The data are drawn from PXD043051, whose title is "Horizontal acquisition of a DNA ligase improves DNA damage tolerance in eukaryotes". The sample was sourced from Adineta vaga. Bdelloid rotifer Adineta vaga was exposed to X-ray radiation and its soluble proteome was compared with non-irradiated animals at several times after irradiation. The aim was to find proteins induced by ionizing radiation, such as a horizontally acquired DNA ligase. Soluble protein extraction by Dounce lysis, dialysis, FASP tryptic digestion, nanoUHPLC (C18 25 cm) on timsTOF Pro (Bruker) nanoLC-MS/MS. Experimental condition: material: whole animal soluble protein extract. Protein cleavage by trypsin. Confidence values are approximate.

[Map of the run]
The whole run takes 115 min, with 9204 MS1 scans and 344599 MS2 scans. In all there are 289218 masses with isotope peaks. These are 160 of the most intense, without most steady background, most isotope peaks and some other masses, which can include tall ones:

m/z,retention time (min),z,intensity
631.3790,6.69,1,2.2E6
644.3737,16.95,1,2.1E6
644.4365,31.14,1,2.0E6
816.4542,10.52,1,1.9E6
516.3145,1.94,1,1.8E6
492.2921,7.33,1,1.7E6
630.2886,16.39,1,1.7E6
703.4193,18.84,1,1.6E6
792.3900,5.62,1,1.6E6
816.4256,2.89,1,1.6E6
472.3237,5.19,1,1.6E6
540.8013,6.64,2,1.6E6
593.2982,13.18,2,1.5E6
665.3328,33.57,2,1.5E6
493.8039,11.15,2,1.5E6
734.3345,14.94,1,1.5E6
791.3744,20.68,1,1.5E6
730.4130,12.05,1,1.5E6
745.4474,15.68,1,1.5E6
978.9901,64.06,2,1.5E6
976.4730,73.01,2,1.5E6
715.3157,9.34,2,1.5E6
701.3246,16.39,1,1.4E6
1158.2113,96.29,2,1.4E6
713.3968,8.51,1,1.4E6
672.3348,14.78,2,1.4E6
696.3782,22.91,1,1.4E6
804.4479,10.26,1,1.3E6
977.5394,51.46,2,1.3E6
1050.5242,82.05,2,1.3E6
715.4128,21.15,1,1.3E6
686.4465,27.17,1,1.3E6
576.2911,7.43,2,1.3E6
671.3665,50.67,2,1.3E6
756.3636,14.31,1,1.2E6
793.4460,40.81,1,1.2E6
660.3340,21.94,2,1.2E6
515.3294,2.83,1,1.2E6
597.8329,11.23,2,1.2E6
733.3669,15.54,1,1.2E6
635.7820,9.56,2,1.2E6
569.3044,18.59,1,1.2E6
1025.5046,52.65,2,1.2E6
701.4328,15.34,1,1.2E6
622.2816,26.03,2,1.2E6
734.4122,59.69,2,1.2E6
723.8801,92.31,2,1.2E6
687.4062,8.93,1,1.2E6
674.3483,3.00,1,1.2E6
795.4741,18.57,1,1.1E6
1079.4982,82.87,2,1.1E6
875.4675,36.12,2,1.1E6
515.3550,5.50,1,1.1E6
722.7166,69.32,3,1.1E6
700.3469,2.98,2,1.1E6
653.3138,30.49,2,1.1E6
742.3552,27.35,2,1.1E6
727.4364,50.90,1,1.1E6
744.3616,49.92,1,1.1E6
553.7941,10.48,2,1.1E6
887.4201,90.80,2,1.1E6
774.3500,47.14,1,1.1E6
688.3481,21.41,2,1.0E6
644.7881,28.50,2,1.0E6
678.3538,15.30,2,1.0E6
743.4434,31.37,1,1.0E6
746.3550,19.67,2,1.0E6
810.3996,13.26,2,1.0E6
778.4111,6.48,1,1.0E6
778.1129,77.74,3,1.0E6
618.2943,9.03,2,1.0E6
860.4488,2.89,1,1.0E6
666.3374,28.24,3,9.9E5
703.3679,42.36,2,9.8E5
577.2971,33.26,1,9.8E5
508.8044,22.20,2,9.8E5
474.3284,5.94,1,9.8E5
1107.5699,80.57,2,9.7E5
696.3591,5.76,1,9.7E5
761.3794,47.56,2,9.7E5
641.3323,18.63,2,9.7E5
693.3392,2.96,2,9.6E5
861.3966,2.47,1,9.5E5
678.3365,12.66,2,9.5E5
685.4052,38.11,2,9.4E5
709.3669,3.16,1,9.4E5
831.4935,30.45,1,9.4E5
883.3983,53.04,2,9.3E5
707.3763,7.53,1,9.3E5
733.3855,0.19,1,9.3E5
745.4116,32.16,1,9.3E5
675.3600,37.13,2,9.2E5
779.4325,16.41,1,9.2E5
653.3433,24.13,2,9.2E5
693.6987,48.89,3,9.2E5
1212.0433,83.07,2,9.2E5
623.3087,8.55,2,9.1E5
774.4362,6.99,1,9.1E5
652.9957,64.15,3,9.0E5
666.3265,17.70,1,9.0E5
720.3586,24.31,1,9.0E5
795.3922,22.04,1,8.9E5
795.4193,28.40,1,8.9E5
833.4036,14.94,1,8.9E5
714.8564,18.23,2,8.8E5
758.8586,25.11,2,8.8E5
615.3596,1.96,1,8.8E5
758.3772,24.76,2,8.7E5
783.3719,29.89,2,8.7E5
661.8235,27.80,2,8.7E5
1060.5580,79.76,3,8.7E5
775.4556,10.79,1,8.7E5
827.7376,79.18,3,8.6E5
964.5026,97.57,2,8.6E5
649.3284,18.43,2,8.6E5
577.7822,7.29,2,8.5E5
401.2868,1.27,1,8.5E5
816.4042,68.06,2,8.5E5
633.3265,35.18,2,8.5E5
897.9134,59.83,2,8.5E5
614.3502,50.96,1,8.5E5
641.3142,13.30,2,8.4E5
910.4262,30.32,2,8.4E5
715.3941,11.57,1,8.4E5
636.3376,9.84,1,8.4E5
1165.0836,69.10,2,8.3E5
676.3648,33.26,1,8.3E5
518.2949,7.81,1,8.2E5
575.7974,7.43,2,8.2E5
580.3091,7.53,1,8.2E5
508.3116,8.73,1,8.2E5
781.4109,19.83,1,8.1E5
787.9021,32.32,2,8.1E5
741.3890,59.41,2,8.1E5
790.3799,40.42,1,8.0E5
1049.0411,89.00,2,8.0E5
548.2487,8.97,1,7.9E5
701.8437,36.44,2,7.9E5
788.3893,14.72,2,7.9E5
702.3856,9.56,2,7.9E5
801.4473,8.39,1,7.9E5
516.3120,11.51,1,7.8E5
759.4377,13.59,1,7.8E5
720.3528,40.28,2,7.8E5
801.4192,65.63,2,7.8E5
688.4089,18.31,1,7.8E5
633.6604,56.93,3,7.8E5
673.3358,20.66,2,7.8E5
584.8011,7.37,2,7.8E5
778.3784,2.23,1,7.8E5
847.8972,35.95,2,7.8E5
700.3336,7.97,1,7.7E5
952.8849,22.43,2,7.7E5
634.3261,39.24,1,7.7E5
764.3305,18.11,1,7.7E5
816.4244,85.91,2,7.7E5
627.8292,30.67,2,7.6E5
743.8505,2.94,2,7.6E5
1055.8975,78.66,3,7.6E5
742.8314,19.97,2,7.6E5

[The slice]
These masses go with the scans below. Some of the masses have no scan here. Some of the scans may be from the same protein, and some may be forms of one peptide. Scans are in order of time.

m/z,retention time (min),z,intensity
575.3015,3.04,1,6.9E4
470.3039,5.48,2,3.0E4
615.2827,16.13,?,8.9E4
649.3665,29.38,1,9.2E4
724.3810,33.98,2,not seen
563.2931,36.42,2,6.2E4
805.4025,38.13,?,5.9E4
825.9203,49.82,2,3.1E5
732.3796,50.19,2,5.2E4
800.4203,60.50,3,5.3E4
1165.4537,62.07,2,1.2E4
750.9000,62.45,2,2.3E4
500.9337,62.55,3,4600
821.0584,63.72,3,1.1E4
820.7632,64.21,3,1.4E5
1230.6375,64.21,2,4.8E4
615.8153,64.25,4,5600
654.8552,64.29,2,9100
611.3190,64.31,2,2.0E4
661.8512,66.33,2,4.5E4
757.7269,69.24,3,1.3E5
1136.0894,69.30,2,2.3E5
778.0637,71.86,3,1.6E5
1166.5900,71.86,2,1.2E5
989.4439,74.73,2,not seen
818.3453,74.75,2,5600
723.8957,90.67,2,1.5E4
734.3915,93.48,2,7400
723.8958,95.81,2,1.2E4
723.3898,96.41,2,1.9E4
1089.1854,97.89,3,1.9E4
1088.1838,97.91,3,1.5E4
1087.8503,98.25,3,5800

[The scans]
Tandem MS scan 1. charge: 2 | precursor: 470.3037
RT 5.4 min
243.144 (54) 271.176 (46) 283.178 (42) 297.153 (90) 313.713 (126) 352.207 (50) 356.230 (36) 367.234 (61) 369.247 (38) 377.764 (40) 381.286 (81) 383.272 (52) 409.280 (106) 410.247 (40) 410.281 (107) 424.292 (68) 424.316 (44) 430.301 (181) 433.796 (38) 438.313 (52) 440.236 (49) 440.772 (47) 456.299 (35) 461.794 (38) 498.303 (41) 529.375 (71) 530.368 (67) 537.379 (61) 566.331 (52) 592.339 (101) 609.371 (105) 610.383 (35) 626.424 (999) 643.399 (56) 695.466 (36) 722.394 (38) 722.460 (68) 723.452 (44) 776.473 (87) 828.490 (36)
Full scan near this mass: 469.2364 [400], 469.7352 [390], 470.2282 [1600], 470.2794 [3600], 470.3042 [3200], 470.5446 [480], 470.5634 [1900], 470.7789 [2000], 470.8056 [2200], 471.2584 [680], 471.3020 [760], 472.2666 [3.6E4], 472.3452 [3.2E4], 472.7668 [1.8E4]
Candidates:
#1 ANKPVIVAK: near certain
Ions assigned:
y4: 430.301
y5: 529.375
y6: 626.424
y6++: 313.713
y7++: 377.764
b7: 722.460
y7-NH3++: 369.247
b3-NH3: 297.153
b8-NH3: 776.473
p-NH3++: 461.794
NK internal: 243.144
PVIV internal: 409.280

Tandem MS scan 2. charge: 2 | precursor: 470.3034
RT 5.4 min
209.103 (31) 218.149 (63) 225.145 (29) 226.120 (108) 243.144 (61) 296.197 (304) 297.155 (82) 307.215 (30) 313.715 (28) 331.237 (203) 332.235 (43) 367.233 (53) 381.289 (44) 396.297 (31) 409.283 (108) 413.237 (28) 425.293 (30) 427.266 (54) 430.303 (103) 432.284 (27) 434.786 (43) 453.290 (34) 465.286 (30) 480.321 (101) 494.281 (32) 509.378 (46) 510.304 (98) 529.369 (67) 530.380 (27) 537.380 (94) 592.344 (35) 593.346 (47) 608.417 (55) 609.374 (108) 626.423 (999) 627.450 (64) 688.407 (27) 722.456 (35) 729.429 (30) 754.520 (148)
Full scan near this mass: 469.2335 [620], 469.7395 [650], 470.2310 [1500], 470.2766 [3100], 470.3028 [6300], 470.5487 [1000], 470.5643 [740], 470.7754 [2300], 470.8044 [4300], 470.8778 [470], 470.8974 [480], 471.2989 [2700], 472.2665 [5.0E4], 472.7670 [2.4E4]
The same precursor as scan 1 and at about the same time. The peaks in common include scan 1's b7, y4, y5, y6 and y6++.
Candidates:
#1 ANKPVIVAK: very likely
#2 ANKPVVIAK: long shot
Ions assigned, assuming the first:
y2: 218.149
y4: 430.303
y5: 529.369
y6: 626.423
y6++: 313.715
y7: 754.520
y8++: 434.786
b5: 510.304
b7: 722.456
b3-NH3: 297.155
NK internal: 243.144
PVIV internal: 409.283
PVIVA internal: 480.321

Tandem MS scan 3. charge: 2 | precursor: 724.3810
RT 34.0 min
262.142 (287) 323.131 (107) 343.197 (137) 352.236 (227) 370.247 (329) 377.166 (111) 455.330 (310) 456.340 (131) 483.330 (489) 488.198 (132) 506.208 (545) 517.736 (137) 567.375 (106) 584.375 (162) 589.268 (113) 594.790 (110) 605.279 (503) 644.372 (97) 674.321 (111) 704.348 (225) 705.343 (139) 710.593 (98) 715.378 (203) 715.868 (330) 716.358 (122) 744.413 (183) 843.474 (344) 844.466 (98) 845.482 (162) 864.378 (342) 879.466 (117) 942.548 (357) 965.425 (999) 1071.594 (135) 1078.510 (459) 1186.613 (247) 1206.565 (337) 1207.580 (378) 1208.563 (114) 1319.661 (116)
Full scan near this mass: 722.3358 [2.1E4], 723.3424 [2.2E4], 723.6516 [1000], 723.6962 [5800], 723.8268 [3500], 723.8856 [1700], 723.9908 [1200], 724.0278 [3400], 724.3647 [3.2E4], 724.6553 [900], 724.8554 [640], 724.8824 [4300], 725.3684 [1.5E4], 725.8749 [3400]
Candidates:
#1 KLQITC[Carbamidomethyl]VVEDDK: near certain
Ions assigned:
y2: 262.142
y3: 377.166
y4: 506.208
y5: 605.279
y6: 704.348
y7: 864.378
y8: 965.425
y9: 1078.510
y10: 1206.565
y11: 1319.661
b3: 370.247
b4: 483.330
b5: 584.375
b6: 744.413
b7: 843.474
b8: 942.548
b9: 1071.594
b10: 1186.613
y4-H2O: 488.198
y10-H2O++: 594.790
b3-H2O: 352.236
p-H2O++: 715.378
p-NH3++: 715.868
QIT internal: 343.197

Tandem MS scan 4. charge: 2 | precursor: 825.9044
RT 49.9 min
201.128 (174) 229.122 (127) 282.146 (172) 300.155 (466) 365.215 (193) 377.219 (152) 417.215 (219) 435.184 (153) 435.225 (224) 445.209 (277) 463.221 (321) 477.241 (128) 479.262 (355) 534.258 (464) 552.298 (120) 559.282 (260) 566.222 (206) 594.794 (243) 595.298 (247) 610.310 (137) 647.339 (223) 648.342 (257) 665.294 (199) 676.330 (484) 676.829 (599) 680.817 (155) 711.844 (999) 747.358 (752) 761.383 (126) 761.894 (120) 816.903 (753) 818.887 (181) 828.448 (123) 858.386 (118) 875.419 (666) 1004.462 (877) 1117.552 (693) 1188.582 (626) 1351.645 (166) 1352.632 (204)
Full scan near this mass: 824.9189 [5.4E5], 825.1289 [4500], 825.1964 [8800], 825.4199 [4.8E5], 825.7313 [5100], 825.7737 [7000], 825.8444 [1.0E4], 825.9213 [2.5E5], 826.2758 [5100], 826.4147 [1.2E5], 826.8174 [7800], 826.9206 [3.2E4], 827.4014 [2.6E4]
Candidates:
#1 EVAYAIEQHMNAFK: near certain
Ions assigned:
y3: 365.215
y4: 479.262
y5: 610.310
y6: 747.358
y7: 875.419
y8: 1004.462
y9: 1117.552
y9++: 559.282
y10: 1188.582
y10++: 594.794
y11: 1351.645
y11++: 676.330
y12++: 711.844
y13++: 761.383
b2: 229.122
b3: 300.155
b4: 463.221
b5: 534.258
b6: 647.339
y7-NH3: 858.386
b3-H2O: 282.146
b4-H2O: 445.209
a4: 435.225
p-H2O++: 816.903
y10++ isotope: 595.298
y11++ isotope: 676.829

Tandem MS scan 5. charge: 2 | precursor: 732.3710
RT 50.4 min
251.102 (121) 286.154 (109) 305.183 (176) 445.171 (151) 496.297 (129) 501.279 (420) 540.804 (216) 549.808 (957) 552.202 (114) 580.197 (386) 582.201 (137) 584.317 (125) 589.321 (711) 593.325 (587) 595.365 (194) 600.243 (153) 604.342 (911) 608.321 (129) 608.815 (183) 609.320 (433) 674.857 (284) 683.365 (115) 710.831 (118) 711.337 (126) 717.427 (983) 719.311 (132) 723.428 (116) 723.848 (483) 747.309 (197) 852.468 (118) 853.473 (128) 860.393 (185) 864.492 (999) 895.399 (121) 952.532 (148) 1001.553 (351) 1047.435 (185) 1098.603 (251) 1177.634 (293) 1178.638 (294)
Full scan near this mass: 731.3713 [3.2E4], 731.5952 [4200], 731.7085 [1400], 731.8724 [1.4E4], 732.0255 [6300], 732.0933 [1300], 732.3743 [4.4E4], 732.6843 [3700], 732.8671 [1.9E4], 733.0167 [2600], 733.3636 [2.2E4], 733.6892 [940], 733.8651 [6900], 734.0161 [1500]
Candidates:
#1 DYSPHFIGLTGTR: near certain
Ions assigned:
y6: 604.342
y7: 717.427
y8: 864.492
y9: 1001.553
y9++: 501.279
y10: 1098.603
y10++: 549.808
y11++: 593.325
y12++: 674.857
b5: 600.243
b6: 747.309
b7: 860.393
y10-H2O++: 540.804
y11-H2O++: 584.317
b4-H2O: 445.171
a2: 251.102
a6: 719.311
p-NH3++: 723.848

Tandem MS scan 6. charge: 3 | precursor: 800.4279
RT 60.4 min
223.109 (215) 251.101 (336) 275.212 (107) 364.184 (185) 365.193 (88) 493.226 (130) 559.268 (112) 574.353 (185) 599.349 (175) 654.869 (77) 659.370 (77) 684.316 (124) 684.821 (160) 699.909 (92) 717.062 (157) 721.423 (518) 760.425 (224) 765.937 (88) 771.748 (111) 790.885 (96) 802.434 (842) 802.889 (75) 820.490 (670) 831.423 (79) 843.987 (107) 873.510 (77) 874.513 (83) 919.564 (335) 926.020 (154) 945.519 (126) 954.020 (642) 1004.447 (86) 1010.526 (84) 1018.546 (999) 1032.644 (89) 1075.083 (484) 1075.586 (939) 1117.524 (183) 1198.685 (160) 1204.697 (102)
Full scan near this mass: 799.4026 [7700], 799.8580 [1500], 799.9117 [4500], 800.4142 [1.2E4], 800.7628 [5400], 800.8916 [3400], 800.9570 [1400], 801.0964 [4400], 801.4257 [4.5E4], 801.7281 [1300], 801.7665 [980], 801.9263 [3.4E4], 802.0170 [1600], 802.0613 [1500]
Candidates: no peptide assigned

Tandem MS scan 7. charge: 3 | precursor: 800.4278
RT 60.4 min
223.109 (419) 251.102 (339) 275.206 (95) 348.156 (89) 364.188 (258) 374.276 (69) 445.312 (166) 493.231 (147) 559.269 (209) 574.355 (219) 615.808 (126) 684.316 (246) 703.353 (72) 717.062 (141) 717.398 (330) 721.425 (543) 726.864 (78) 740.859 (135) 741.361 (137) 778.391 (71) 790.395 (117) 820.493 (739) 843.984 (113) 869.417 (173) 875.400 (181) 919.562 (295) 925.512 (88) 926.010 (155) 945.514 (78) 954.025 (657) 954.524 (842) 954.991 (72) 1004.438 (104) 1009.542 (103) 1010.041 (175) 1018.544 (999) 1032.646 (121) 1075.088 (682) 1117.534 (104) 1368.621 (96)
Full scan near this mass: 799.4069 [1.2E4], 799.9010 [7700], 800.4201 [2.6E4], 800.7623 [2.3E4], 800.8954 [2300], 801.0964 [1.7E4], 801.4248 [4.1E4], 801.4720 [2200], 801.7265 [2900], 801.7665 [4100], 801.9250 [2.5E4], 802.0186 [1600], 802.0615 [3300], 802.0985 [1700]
Candidates: no reliable match

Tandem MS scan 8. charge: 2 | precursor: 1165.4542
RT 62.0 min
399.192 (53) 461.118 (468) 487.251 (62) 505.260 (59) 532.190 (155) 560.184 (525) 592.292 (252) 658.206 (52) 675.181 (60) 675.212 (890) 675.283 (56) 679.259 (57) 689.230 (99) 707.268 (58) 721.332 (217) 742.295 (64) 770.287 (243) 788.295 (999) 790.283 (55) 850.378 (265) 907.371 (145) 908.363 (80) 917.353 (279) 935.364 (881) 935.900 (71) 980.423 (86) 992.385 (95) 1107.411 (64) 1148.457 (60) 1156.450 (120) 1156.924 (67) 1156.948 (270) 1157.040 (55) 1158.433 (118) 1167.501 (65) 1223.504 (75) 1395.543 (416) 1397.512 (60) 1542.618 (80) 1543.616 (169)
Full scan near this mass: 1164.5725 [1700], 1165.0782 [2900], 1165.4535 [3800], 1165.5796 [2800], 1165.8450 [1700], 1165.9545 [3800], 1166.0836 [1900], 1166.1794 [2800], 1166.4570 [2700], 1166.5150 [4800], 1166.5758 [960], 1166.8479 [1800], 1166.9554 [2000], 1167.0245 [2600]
Candidates:
#1 DDDDVDLFGDEDEEESEQTK: near certain
Ions assigned:
y4: 505.260
y5: 592.292
y6: 721.332
y7: 850.378
y10: 1223.504
y12: 1395.543
y13: 1542.618
b4: 461.118
b5: 560.184
b6: 675.212
b7: 788.295
b8: 935.364
b9: 992.385
b10: 1107.411
y4-H2O: 487.251
b7-H2O: 770.287
b8-H2O: 917.353
a5: 532.190
a8: 907.371
p-H2O++: 1156.450
p-NH3++: 1156.948

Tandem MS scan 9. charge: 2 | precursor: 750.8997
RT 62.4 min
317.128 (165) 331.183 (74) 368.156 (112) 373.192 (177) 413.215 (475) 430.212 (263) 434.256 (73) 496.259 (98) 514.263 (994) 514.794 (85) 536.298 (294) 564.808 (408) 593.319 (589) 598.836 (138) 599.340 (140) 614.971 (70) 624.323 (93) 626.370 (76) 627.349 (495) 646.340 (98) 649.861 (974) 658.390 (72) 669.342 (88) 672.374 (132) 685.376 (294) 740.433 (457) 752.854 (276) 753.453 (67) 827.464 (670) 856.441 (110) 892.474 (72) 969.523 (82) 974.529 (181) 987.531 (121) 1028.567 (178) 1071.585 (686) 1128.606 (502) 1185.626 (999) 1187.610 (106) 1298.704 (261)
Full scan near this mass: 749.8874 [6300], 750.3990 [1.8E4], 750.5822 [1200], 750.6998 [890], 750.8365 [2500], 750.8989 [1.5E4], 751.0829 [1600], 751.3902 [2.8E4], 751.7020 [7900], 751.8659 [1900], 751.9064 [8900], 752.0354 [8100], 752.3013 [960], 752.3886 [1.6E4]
Candidates:
#1 MAIGGPFSLITHEK: near certain
Ions assigned:
y3: 413.215
y4: 514.263
y5: 627.349
y6: 740.433
y7: 827.464
y8: 974.529
y9: 1071.585
y9++: 536.298
y10: 1128.606
y10++: 564.808
y11: 1185.626
y11++: 593.319
y12: 1298.704
y12++: 649.861
y13++: 685.376
b4: 373.192
b5: 430.212
b10: 987.531
y4-H2O: 496.259
b9-H2O: 856.441
b10-H2O: 969.523
THE internal: 368.156

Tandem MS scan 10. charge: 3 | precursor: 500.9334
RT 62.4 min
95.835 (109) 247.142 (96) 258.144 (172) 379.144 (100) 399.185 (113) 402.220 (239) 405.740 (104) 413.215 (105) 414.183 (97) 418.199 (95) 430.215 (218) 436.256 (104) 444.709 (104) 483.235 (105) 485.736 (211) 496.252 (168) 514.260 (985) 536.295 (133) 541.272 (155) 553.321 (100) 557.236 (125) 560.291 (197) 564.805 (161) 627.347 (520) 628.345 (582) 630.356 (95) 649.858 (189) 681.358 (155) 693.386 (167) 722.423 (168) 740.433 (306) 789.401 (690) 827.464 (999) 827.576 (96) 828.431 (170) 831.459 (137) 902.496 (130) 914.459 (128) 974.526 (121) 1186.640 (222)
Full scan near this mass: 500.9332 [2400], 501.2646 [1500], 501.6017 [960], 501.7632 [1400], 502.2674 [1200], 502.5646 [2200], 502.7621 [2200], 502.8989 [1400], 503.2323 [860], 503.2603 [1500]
The same neutral mass as scan 9, at another charge and at about the same time. Recurring here: scan 9's y4, y5, y6, y7, y8, y9++, y10++ and y12++.
Candidates:
#1 MAIGGPFSLITHEK: near certain
Ions assigned:
y3: 413.215
y4: 514.260
y5: 627.347
y6: 740.433
y7: 827.464
y8: 974.526
y9++: 536.295
y10++: 564.805
y12++: 649.858
b5: 430.215
y2-H2O: 258.144
y4-H2O: 496.252
y6-H2O: 722.423
a5: 402.220

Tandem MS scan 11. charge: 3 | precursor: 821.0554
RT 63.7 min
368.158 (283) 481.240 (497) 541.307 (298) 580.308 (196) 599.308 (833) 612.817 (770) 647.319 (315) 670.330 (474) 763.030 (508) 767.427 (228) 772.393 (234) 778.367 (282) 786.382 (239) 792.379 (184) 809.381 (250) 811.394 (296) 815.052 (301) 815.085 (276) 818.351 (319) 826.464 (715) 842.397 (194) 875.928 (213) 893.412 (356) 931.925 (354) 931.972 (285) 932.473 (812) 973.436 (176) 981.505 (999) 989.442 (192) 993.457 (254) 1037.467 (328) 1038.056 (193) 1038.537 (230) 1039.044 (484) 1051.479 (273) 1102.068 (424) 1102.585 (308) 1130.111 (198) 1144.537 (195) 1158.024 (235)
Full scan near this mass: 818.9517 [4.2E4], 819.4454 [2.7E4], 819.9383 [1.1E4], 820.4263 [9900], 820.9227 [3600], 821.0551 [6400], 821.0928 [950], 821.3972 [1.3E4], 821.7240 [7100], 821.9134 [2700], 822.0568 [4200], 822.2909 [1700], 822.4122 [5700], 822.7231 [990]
Candidates:
#1 SGIILDVKPWDDETNMEELEK: very likely
Ions assigned:
y5: 647.319
y6: 778.367
y8: 993.457
y13++: 818.351
y15++: 931.925
y16++: 989.442
b20++: 1158.024
y17-NH3++: 1037.467
p-H2O+++: 815.052

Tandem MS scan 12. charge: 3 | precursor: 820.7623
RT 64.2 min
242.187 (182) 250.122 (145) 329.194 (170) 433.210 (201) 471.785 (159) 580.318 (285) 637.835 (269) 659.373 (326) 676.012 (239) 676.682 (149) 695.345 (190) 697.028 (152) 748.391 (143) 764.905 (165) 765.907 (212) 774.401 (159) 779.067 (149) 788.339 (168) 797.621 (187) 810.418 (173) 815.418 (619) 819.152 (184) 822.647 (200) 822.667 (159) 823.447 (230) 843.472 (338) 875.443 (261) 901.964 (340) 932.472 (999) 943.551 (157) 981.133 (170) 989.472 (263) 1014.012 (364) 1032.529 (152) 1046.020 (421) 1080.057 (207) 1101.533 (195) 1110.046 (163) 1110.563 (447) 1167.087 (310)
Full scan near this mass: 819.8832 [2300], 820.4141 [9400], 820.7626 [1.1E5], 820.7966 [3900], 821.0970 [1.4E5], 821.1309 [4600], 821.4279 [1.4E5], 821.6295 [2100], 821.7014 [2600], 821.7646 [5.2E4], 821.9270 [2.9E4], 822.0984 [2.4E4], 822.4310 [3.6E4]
Candidates:
#1 KLQITC[Carbamidomethyl]VVEDDKVGTDLLEER: near certain
Ions assigned:
y3: 433.210
y5: 659.373
y6: 774.401
y7: 875.443
y8: 932.472
y10++: 580.318
y11++: 637.835
y12++: 695.345
y17++: 989.472
y18++: 1046.020
y19++: 1110.046
b2: 242.187
b7: 843.472
b8++: 471.785
b13++: 764.905
y19-NH3++: 1101.533

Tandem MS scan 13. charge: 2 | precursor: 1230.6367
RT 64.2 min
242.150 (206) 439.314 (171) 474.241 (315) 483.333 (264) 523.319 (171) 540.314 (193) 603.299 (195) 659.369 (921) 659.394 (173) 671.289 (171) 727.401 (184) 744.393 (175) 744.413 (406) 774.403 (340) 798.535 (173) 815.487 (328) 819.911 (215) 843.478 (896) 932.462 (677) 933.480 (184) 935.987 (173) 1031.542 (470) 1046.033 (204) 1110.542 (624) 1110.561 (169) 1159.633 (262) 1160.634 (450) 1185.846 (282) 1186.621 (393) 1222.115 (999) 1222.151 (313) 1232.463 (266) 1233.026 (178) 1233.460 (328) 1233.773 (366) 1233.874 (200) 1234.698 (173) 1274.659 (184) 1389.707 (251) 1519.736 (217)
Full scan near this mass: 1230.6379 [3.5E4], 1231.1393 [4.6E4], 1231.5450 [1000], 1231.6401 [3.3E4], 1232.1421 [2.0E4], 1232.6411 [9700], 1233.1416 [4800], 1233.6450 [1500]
The same neutral mass as scan 12, at another charge and at about the same time. Recurring here: that scan's b7, y5, y6, y8 and y18++.
Candidates:
#1 KLQITC[Carbamidomethyl]VVEDDKVGTDLLEER: near certain
Ions assigned:
y5: 659.369
y6: 774.403
y8: 932.462
y9: 1031.542
y10: 1159.633
y11: 1274.659
y12: 1389.707
y18++: 1046.033
b4: 483.333
b6: 744.413
b7: 843.478
b10: 1186.621
a7: 815.487
p-NH3++: 1222.115
LQ internal: 242.150
ITC[Carbamidomethyl]V internal: 474.241

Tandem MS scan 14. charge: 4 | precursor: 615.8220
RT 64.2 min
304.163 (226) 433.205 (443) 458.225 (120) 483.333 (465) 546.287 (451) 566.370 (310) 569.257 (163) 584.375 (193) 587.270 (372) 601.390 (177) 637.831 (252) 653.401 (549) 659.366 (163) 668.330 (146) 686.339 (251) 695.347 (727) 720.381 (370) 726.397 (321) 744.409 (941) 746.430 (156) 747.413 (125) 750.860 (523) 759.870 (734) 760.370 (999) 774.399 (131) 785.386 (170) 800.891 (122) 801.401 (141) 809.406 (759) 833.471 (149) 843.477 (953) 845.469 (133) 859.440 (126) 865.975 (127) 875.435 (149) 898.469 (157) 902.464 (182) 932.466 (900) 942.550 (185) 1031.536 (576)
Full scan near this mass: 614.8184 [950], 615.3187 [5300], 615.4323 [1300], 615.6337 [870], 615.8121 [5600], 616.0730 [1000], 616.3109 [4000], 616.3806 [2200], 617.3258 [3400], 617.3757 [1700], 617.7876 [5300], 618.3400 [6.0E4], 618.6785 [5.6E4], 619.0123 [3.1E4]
Same neutral mass as scan 13, at another charge and at about the same time. Recurring here: that scan's b4, b6, b7, y5, y6, y8 and y9.
Candidates:
#1 KLQITC[Carbamidomethyl]VVEDDKVGTDLLEER: near certain
Ions assigned:
y2: 304.163
y3: 433.205
y4: 546.287
y5: 659.366
y6: 774.399
y7: 875.435
y8: 932.466
y9: 1031.536
y11++: 637.831
y12++: 695.347
y13++: 759.870
y14++: 809.406
b4: 483.333
b5: 584.375
b6: 744.409
b7: 843.477
b8: 942.550
y8-NH3++: 458.225
y12-H2O++: 686.339
y13-H2O++: 750.860
y14-NH3++: 800.891
b5-H2O: 566.370
b6-H2O: 726.397
y13++ isotope: 760.370

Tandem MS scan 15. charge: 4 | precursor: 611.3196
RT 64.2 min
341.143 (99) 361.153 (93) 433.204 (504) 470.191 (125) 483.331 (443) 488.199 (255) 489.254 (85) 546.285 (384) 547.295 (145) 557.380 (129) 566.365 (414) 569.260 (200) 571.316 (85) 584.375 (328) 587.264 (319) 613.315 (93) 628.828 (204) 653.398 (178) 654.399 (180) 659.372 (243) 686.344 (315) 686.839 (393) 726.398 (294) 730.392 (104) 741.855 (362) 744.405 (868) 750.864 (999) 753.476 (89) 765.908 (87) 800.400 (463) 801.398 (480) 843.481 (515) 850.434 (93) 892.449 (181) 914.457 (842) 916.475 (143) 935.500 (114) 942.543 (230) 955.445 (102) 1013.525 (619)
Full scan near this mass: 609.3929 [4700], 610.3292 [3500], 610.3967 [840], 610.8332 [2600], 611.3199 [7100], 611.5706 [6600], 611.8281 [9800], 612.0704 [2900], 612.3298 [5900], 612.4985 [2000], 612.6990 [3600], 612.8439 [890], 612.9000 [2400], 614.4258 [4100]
Against scan 13, this peptide measures about 18.01 Da lighter. The peaks in common include scan 13's b4, b6, b7 and y5. Shifted by that mass: scan 13's y8 to 914.457, y9 to 1013.525.
Candidates:
#1 KLQITC[Carbamidomethyl]VVEDDKVGT[Dehydrated]DLLEER: toss-up
#2 KLQITC[Carbamidomethyl]VVEDDKVGTD[Dehydrated]LLEER: long shot
Ions assigned, assuming the first:
y3: 433.204
y4: 546.285
y5: 659.372
y8: 914.457
y9: 1013.525
y10++: 571.316
y11++: 628.828
y12++: 686.344
y13++: 750.864
y14++: 800.400
b4: 483.331
b5: 584.375
b6: 744.405
b7: 843.481
b8: 942.543
b16++: 892.449
y13-H2O++: 741.855
b5-H2O: 566.365
b6-H2O: 726.398
TC[Carbamidomethyl]V internal: 361.153
EDDK internal: 488.199
y12++ isotope: 686.839

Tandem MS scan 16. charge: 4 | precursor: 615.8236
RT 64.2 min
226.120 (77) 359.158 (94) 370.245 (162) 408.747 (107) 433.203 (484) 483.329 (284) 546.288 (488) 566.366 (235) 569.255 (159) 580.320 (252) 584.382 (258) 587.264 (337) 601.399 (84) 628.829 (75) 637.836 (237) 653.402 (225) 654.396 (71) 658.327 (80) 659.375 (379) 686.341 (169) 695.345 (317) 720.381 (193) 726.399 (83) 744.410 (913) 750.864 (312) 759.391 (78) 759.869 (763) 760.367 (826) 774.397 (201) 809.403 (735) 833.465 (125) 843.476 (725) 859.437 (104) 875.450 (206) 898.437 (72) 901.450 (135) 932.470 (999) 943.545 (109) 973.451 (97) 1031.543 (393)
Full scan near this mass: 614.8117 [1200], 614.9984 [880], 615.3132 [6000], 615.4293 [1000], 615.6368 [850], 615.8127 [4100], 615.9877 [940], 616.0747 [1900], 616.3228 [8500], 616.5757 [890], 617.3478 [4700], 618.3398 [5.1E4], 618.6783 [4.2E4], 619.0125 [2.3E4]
The same neutral mass as scan 12, in a different charge state and at about the same time. Recurring here: scan 12's y3, y5, y6, y7, y8, y10++, y11++ and y12++.
Candidates:
#1 KLQITC[Carbamidomethyl]VVEDDKVGTDLLEER: near certain
Ions assigned:
y3: 433.203
y4: 546.288
y5: 659.375
y6: 774.397
y7: 875.450
y8: 932.470
y9: 1031.543
y10++: 580.320
y11++: 637.836
y12++: 695.345
y13++: 759.869
y14++: 809.403
b3: 370.245
b4: 483.329
b5: 584.382
b6: 744.410
b7: 843.476
b16++: 901.450
y11-H2O++: 628.829
y12-H2O++: 686.341
y13-H2O++: 750.864
b5-H2O: 566.366
b6-H2O: 726.399
DDK internal: 359.158
y13++ isotope: 760.367

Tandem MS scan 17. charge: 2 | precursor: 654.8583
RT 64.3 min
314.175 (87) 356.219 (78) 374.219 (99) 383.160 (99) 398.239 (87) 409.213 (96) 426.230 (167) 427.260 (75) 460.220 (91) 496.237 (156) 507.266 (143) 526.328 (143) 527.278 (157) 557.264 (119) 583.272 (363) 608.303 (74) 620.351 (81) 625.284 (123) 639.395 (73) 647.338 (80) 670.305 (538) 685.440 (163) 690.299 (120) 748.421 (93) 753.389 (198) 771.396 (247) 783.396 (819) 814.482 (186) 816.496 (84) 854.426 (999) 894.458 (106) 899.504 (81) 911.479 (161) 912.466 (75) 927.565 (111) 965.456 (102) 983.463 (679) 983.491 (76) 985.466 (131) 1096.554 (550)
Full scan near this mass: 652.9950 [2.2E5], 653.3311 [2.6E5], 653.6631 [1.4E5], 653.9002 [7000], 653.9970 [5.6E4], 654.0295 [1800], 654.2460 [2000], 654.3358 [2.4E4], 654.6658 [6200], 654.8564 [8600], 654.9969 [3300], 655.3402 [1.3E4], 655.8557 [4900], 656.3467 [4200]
Candidates:
#1 VLLEALSSSDFK: near certain
Ions assigned:
y3: 409.213
y4: 496.237
y5: 583.272
y6: 670.305
y7: 783.396
y8: 854.426
y9: 983.463
y10: 1096.554
b5: 526.328
y9-H2O: 965.456
LLE internal: 356.219

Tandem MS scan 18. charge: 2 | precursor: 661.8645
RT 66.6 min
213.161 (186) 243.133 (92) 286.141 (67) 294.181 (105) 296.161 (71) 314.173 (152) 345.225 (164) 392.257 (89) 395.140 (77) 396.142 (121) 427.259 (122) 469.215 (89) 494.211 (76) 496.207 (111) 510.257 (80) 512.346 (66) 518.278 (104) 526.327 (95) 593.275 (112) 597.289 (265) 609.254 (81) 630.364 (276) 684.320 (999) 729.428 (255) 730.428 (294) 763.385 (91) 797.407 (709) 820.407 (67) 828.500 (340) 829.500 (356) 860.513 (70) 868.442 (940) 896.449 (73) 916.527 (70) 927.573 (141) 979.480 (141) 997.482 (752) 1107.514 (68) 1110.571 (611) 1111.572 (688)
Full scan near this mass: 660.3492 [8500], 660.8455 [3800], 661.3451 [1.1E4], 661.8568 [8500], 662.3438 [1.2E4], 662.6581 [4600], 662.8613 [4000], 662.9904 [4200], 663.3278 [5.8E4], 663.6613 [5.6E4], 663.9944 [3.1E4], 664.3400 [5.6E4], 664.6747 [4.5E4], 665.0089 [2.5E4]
Candidates: no confident match

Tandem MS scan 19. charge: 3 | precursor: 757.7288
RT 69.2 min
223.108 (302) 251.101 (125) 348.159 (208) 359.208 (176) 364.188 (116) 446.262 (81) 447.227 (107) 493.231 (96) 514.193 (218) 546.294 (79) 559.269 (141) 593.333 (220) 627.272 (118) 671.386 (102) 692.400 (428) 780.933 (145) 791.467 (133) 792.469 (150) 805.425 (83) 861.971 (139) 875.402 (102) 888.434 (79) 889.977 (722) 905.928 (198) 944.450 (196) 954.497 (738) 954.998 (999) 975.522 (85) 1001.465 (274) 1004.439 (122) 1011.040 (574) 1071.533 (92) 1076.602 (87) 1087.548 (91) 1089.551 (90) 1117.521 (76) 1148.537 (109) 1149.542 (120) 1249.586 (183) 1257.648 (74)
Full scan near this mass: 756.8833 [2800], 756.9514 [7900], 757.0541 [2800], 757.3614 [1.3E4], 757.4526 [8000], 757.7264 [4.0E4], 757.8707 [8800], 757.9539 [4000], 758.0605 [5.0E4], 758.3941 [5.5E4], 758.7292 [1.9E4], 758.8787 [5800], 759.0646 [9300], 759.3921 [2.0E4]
Candidates: unidentified

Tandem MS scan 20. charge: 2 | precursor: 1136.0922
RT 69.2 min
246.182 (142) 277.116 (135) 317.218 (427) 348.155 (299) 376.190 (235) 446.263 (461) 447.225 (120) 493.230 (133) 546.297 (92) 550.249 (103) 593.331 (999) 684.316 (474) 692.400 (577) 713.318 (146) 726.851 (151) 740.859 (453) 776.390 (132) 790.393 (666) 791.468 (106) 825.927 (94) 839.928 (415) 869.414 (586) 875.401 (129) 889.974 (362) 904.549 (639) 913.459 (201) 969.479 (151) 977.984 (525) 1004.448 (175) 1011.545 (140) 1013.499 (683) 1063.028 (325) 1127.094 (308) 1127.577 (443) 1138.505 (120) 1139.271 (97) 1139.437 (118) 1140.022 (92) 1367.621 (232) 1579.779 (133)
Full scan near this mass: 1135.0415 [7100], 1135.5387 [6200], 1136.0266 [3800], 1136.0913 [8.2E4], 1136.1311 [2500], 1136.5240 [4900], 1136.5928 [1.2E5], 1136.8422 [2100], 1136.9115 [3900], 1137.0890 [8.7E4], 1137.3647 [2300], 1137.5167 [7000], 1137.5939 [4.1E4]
Candidates: none found

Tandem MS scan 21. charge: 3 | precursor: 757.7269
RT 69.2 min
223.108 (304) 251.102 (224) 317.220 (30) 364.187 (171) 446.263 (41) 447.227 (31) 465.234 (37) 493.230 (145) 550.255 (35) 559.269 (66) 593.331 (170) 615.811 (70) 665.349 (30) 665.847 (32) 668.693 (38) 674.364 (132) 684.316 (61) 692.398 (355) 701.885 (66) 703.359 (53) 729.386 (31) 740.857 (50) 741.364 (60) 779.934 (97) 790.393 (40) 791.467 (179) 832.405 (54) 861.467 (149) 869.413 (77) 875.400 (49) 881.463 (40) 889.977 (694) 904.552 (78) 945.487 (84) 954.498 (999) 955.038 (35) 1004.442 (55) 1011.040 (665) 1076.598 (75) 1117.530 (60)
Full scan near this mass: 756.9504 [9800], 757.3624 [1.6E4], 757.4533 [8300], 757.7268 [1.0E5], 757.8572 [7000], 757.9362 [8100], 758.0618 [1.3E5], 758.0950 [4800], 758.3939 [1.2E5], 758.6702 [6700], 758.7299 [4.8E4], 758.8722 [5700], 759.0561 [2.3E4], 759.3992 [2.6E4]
Candidates: none found

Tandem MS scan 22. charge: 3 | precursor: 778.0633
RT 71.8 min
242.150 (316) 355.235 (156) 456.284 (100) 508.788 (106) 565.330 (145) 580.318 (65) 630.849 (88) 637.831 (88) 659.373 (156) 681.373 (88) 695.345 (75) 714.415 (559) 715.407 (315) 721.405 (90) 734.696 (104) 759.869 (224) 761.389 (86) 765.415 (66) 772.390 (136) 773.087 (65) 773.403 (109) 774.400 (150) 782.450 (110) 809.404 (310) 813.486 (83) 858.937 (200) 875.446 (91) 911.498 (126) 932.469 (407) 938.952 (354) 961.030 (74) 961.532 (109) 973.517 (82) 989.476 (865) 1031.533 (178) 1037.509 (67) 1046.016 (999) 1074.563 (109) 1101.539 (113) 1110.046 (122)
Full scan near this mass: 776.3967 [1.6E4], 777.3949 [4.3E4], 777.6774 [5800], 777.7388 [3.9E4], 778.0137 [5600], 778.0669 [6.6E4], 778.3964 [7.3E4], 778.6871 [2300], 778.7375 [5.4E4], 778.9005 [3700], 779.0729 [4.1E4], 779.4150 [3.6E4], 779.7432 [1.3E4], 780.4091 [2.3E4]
Relative to scan 13, the neutral mass is about 128.09 Da lighter. Shared peaks include scan 13's y5, y6, y8, y9 and y18++. Shifted by that mass: that scan's b4 to 355.235 (b3 here).
Candidates:
#1 LQITC[Carbamidomethyl]VVEDDKVGTDLLEER: near certain
Ions assigned:
y5: 659.373
y6: 774.400
y7: 875.446
y8: 932.469
y9: 1031.533
y10++: 580.318
y11++: 637.831
y12++: 695.345
y13++: 759.869
y14++: 809.404
y15++: 858.937
y16++: 938.952
y17++: 989.476
y18++: 1046.016
y19++: 1110.046
b2: 242.150
b3: 355.235
b4: 456.284
y18-NH3++: 1037.509
y19-NH3++: 1101.539
p-NH3+++: 772.390
Probably co-isolated: GDLQVLRPHLMTC[Carbamidomethyl]VPTILDR (3+, m/z 778.75): y6 714.415, b7 782.450, y7 813.486, y8 973.517, y9 1074.563

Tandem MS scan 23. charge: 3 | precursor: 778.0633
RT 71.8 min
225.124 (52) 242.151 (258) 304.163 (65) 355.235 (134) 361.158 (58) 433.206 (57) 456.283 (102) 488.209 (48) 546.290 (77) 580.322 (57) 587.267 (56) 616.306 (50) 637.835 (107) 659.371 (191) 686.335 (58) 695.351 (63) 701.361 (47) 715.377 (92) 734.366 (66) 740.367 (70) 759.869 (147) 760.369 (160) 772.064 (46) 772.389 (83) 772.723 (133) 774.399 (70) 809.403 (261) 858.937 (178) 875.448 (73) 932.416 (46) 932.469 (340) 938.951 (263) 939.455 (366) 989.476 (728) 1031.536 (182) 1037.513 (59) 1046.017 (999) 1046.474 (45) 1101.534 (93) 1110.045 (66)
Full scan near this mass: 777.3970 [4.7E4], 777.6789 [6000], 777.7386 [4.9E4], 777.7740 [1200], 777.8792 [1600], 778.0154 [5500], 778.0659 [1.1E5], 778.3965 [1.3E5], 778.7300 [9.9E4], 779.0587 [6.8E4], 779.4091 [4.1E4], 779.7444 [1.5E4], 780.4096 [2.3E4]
The same precursor as scan 22 and at about the same time. Shared peaks include that scan's y12++, y13++, y14++, y15++, y16++, y17++, y18++ and y19++.
Candidates:
#1 LQITC[Carbamidomethyl]VVEDDKVGTDLLEER: near certain
Ions assigned:
y2: 304.163
y3: 433.206
y4: 546.290
y5: 659.371
y6: 774.399
y7: 875.448
y8: 932.469
y9: 1031.536
y10++: 580.322
y11++: 637.835
y12++: 695.351
y13++: 759.869
y14++: 809.403
y15++: 858.937
y16++: 938.951
y17++: 989.476
y18++: 1046.017
y19++: 1110.045
y19+++: 740.367
b2: 242.151
b3: 355.235
b4: 456.283
b5: 616.306
b6: 715.377
y12-H2O++: 686.335
y18-NH3++: 1037.513
y19-NH3++: 1101.534
b2-NH3: 225.124
p-H2O+++: 772.064
p-NH3+++: 772.389
y13++ isotope: 760.369
p-NH3+++ isotope: 772.723
y16++ isotope: 939.455

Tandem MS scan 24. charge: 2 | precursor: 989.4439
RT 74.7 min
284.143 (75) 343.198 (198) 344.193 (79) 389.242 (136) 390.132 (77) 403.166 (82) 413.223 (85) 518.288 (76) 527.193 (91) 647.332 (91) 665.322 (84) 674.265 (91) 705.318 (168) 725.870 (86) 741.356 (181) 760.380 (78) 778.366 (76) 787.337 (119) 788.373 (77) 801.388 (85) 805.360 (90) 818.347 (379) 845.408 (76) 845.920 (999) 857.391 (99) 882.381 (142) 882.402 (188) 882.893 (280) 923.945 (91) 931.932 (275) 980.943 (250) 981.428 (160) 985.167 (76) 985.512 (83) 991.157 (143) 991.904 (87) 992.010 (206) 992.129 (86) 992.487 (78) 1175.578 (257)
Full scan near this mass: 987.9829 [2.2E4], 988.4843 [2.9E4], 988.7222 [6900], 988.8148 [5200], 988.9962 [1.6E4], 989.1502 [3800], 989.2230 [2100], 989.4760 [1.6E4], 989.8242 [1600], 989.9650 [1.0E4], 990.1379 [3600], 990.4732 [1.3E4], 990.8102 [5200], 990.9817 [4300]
Compared with scan 11, this peptide measures about 483.27 Da lighter. Shared peaks include that scan's y5, y6, y13++ and y15++.
Candidates:
#1 DVKPWDDETNMEELEK: near certain
Ions assigned:
y3: 389.242
y4: 518.288
y5: 647.332
y6: 778.366
y13++: 818.347
y14++: 882.402
y15++: 931.932
b3: 343.198
b6: 741.356
p-NH3++: 980.943
MEE internal: 390.132

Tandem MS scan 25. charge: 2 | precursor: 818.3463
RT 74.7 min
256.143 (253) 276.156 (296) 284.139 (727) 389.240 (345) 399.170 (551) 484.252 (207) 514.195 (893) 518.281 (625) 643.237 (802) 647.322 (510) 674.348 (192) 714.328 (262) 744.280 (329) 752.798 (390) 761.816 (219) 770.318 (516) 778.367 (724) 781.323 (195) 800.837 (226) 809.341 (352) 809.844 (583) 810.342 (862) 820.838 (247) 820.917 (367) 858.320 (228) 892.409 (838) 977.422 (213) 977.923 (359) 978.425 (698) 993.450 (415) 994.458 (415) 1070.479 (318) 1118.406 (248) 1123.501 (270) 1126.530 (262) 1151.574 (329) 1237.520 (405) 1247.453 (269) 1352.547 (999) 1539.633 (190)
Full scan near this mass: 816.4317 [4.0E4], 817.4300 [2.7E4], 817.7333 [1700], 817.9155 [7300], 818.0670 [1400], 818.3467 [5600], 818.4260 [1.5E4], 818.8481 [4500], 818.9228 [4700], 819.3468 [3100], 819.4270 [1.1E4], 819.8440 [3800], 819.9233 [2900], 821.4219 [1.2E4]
Relative to scan 24, this peptide measures about 342.20 Da lighter. Recurring here: that scan's y3, y4, y5 and y6. Moved by the same mass: that scan's b6 to 399.170 (b3 here).
Candidates:
#1 PWDDETNMEELEK: near certain
Ions assigned:
y2: 276.156
y3: 389.240
y4: 518.281
y5: 647.322
y6: 778.367
y7: 892.409
y8: 993.450
y10: 1237.520
y11: 1352.547
b2: 284.139
b3: 399.170
b4: 514.195
b5: 643.237
b6: 744.280
b7: 858.320
b9: 1118.406
b10: 1247.453
a2: 256.143
p-H2O++: 809.341
p-NH3++: 809.844
p-NH3++ isotope: 810.342
y8 isotope: 994.458

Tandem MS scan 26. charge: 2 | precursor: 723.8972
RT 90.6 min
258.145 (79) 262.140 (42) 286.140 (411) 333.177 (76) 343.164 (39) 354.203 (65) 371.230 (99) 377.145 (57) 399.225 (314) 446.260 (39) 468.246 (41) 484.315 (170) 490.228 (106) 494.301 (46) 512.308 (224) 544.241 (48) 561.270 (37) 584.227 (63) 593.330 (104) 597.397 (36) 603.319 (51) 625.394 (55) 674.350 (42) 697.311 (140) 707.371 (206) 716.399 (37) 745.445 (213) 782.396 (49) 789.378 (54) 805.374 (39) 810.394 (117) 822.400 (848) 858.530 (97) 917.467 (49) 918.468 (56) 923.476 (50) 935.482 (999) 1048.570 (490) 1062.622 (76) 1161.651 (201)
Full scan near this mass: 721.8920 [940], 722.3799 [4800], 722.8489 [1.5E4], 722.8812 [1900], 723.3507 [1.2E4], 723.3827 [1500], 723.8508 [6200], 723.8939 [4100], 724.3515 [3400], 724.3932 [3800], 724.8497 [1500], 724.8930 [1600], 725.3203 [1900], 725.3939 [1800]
Candidates:
#1 DGLLLLN[Deamidated]NFLADK: very likely
Ions assigned:
y2: 262.140
y3: 333.177
y4: 446.260
y5: 593.330
y6: 707.371
y7: 822.400
y8: 935.482
y8++: 468.246
y9: 1048.570
y10: 1161.651
b3: 286.140
b4: 399.225
b5: 512.308
b6: 625.394
y7-NH3: 805.374
y8-H2O: 917.467
y8-NH3: 918.468
b5-H2O: 494.301
a3: 258.145
a4: 371.230
a5: 484.315
a6: 597.397
LN[Deamidated]N internal: 343.164
N[Deamidated]NF internal: 377.145
LN[Deamidated]NF internal: 490.228

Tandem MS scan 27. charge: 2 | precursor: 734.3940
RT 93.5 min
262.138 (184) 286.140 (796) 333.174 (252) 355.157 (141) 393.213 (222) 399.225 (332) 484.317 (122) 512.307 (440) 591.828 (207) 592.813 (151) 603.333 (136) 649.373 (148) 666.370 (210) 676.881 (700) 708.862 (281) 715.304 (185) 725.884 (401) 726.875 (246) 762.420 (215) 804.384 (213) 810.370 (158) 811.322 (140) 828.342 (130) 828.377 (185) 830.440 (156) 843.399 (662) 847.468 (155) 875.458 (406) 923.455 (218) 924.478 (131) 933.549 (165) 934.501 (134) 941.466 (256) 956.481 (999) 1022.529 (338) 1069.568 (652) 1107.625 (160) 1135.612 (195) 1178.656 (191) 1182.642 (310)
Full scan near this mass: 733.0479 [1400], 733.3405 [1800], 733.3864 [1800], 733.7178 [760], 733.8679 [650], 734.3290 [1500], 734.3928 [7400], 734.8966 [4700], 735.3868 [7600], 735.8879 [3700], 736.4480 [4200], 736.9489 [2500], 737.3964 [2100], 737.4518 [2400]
Candidates: no reliable match

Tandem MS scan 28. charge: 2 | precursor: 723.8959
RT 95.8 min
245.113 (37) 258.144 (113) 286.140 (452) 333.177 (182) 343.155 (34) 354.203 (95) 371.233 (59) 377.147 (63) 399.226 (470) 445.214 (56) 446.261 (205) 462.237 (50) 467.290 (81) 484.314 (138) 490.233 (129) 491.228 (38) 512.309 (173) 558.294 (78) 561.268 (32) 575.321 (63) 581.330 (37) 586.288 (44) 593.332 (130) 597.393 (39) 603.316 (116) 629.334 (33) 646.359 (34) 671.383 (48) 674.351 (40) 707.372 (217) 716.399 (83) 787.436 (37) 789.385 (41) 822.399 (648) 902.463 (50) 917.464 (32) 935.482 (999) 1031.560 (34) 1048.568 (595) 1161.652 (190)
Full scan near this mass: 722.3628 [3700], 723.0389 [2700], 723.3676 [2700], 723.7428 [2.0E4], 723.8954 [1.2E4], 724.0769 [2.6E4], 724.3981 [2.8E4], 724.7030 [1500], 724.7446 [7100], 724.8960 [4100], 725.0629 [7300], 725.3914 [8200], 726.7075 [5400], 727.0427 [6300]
The same precursor as scan 26, but 5 min later. The peaks in common include scan 26's y3, y4, y5, y6, y7, y8, y9 and y10.
Candidates:
#1 DGLLLLN[Deamidated]NFLADK: near certain
Ions assigned:
y3: 333.177
y4: 446.261
y5: 593.332
y6: 707.372
y7: 822.399
y8: 935.482
y9: 1048.568
y10: 1161.652
y10++: 581.330
b3: 286.140
b4: 399.226
b5: 512.309
y2-NH3: 245.113
y5-H2O: 575.321
a3: 258.144
a5: 484.314
N[Deamidated]NF internal: 377.147
LN[Deamidated]NF internal: 490.233

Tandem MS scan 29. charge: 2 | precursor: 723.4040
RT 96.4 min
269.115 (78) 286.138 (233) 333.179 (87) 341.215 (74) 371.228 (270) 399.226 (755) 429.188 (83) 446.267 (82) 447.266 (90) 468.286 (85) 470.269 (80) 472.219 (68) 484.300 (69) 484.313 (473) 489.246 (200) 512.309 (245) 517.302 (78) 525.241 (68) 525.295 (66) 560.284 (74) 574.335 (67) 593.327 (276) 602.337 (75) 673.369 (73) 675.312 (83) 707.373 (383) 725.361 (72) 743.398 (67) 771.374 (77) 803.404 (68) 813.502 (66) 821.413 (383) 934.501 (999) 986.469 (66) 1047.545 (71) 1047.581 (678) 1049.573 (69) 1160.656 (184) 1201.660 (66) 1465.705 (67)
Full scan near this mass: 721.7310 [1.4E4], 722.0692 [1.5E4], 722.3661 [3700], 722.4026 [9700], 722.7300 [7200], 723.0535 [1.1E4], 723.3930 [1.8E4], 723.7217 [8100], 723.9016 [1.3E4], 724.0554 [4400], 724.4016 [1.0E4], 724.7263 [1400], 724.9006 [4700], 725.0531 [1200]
Relative to scan 28, the neutral mass is about 0.98 Da lighter. Shared peaks include that scan's b3, b4, b5, y3, y4, y5 and y6. Moved by the same mass: scan 28's y7 to 821.413, y8 to 934.501, y9 to 1047.581, y10 to 1160.656.
Candidates:
#1 DGLLLLNNFLADK: near certain
Ions assigned:
y3: 333.179
y4: 446.267
y5: 593.327
y6: 707.373
y7: 821.413
y8: 934.501
y9: 1047.581
y10: 1160.656
b3: 286.138
b4: 399.226
b5: 512.309
y7-H2O: 803.404
a4: 371.228
a5: 484.313
LNNF internal: 489.246

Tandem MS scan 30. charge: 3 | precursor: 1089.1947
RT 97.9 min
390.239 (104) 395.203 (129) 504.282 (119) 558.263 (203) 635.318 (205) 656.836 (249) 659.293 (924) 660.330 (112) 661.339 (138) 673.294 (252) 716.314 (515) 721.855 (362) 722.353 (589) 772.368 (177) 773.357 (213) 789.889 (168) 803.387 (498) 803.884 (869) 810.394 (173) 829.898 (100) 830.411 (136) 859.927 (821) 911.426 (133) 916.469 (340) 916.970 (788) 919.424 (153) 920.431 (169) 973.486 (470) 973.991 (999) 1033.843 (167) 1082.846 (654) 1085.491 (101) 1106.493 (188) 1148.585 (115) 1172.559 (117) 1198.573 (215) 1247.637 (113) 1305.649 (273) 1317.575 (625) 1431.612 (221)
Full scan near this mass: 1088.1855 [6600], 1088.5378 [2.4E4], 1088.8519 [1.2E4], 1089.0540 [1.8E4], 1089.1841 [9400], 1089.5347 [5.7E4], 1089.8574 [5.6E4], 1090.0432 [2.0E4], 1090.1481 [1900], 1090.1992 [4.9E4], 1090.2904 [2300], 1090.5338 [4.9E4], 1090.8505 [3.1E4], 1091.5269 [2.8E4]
Candidates:
#1 VGDDYIVDHAIVM[Oxidation]YLINPN[Deamidated]GEFVDYYGR picked at isotope +1: very likely
Ions assigned:
y3: 395.203
y4: 558.263
y5: 673.294
y6: 772.368
y7: 919.424
y11: 1317.575
y11++: 659.293
y12: 1431.612
y12++: 716.314
b10: 1085.491
b11: 1198.573
p-H2O+++: 1082.846
YLI internal: 390.239
YLIN internal: 504.282
y7 isotope: 920.431

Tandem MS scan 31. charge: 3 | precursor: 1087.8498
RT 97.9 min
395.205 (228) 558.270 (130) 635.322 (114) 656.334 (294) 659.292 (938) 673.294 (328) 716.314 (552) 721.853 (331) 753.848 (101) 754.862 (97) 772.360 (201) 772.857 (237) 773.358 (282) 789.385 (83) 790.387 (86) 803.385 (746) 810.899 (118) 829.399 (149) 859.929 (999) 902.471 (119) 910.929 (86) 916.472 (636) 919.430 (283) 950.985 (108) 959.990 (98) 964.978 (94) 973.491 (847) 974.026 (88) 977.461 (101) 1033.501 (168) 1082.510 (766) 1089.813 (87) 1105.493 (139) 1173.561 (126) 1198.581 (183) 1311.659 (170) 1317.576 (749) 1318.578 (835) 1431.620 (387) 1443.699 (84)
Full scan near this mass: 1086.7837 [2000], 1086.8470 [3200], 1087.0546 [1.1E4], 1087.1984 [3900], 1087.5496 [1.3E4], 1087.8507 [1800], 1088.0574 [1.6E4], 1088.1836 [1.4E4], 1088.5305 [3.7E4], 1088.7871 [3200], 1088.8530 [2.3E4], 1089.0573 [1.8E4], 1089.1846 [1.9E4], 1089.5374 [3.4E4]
Candidates:
#1 VGDDYIVDHAIIMYLINPNGEFVDYYGR: very likely
Ions assigned:
y3: 395.205
y4: 558.270
y5: 673.294
y6: 772.360
y7: 919.430
y9: 1105.493
b11: 1198.581
b12: 1311.659
b12++: 656.334
b13++: 721.853
b14++: 803.385
b15++: 859.929
b16++: 916.472
b17++: 973.491
b17-NH3++: 964.978

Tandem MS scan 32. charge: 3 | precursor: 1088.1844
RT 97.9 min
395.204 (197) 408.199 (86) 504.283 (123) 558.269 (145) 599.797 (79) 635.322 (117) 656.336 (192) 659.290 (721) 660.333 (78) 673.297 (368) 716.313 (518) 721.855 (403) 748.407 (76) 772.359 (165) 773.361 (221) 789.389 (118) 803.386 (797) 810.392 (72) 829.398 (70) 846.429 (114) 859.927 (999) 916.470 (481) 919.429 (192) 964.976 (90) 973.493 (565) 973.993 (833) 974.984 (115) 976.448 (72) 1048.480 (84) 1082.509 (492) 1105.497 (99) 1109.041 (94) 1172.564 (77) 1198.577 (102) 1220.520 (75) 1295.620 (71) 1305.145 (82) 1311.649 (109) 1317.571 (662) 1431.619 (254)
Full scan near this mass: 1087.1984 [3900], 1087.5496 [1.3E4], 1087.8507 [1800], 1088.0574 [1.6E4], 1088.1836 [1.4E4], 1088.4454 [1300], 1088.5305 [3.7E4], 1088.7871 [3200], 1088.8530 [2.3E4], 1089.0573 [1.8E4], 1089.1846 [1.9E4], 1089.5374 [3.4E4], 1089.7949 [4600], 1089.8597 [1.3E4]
Against scan 31, the neutral mass is about 1.00 Da heavier. The peaks in common include scan 31's b16++, b17++, y3, y4, y5, y6, y7 and y9.
Candidates:
#1 VGDDYIVDHAIIMYLINPN[Deamidated]GEFVDYYGR: near certain
Ions assigned:
y3: 395.204
y4: 558.269
y5: 673.297
y6: 772.359
y7: 919.429
y8: 1048.480
y9: 1105.497
y10: 1220.520
y11: 1317.571
y11++: 659.290
y12: 1431.619
y12++: 716.313
y14++: 829.398
y16++: 976.448
b11: 1198.577
b11++: 599.797
b12: 1311.649
b12++: 656.336
b13++: 721.855
b14++: 803.386
b15++: 859.927
b16++: 916.470
b17++: 973.493
b21++: 1172.564
b23++: 1295.620
b17-NH3++: 964.976
p-NH3+++: 1082.509
YLIN internal: 504.283
b17++ isotope: 973.993

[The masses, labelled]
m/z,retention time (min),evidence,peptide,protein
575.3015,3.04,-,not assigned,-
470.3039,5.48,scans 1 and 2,ANKPVIVAK,Elongation factor 1-beta (A0A814FG45)
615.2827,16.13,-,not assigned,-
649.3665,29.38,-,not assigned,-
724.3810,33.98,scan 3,KLQITC[Carbamidomethyl]VVEDDK,Elongation factor 1-beta (A0A814FG45)
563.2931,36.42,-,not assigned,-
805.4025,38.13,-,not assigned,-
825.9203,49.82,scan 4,EVAYAIEQHMNAFK,Thioredoxin domain-containing protein (A0A813PCZ8)
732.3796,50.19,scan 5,DYSPHFIGLTGTR,Thioredoxin domain-containing protein (A0A813PCZ8)
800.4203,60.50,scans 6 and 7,not assigned,-
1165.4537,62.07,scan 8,DDDDVDLFGDEDEEESEQTK,Elongation factor 1-beta (A0A814FG45)
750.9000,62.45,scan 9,MAIGGPFSLITHEK,Thioredoxin domain-containing protein (A0A813PCZ8)
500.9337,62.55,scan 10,MAIGGPFSLITHEK,Thioredoxin domain-containing protein (A0A813PCZ8)
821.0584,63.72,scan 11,SGIILDVKPWDDETNMEELEK,a variant or close relative of Elongation factor 1-beta (A0A814FG45)
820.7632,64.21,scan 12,KLQITC[Carbamidomethyl]VVEDDKVGTDLLEER,Elongation factor 1-beta (A0A814FG45)
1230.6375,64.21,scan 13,KLQITC[Carbamidomethyl]VVEDDKVGTDLLEER,Elongation factor 1-beta (A0A814FG45)
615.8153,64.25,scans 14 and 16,KLQITC[Carbamidomethyl]VVEDDKVGTDLLEER,Elongation factor 1-beta (A0A814FG45)
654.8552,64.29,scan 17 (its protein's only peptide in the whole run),VLLEALSSSDFK,Uncharacterized protein (A0A816FWY5) (rests on one peptide)
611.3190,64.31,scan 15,KLQITC[Carbamidomethyl]VVEDDKVGT[Dehydrated]DLLEER (site uncertain),Elongation factor 1-beta (A0A814FG45)
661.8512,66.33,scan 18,not assigned,-
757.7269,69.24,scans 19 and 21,not assigned,-
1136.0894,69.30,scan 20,not assigned,-
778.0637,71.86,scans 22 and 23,LQITC[Carbamidomethyl]VVEDDKVGTDLLEER,Elongation factor 1-beta (A0A814FG45)
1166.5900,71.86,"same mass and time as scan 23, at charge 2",LQITC[Carbamidomethyl]VVEDDKVGTDLLEER,Elongation factor 1-beta (A0A814FG45)
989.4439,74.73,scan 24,DVKPWDDETNMEELEK,Elongation factor 1-beta (A0A814FG45)
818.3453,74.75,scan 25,PWDDETNMEELEK,Elongation factor 1-beta (A0A814FG45)
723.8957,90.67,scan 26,DGLLLLN[Deamidated]NFLADK,Elongation factor 1-beta (A0A814FG45)
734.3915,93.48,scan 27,not assigned,-
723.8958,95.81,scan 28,DGLLLLN[Deamidated]NFLADK,Elongation factor 1-beta (A0A814FG45)
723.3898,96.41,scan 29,DGLLLLNNFLADK,Elongation factor 1-beta (A0A814FG45)
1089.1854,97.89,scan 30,VGDDYIVDHAIVM[Oxidation]YLINPN[Deamidated]GEFVDYYGR picked at isotope +1,Thioredoxin domain-containing protein (A0A813PCZ8)
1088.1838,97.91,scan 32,VGDDYIVDHAIIMYLINPN[Deamidated]GEFVDYYGR,a variant or close relative of Thioredoxin domain-containing protein (A0A813PCZ8)
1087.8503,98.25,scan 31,VGDDYIVDHAIIMYLINPNGEFVDYYGR,a variant or close relative of Thioredoxin domain-containing protein (A0A813PCZ8)

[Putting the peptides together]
- Scans 1, 2, 3, 8, 11, 12, 13, 14, 15, 16, 22, 23, 24, 25, 26, 28 and 29: 9 peptides of Elongation factor 1-beta (EDS130_LOCUS13945, A0A814FG45, Adineta ricciae) or of its close relatives.
- Scans 4, 5, 9, 10, 30, 31 and 32: 5 peptides of Thioredoxin domain-containing protein (BJG266_LOCUS2477, A0A813PCZ8, Adineta steineri) or of its close relatives.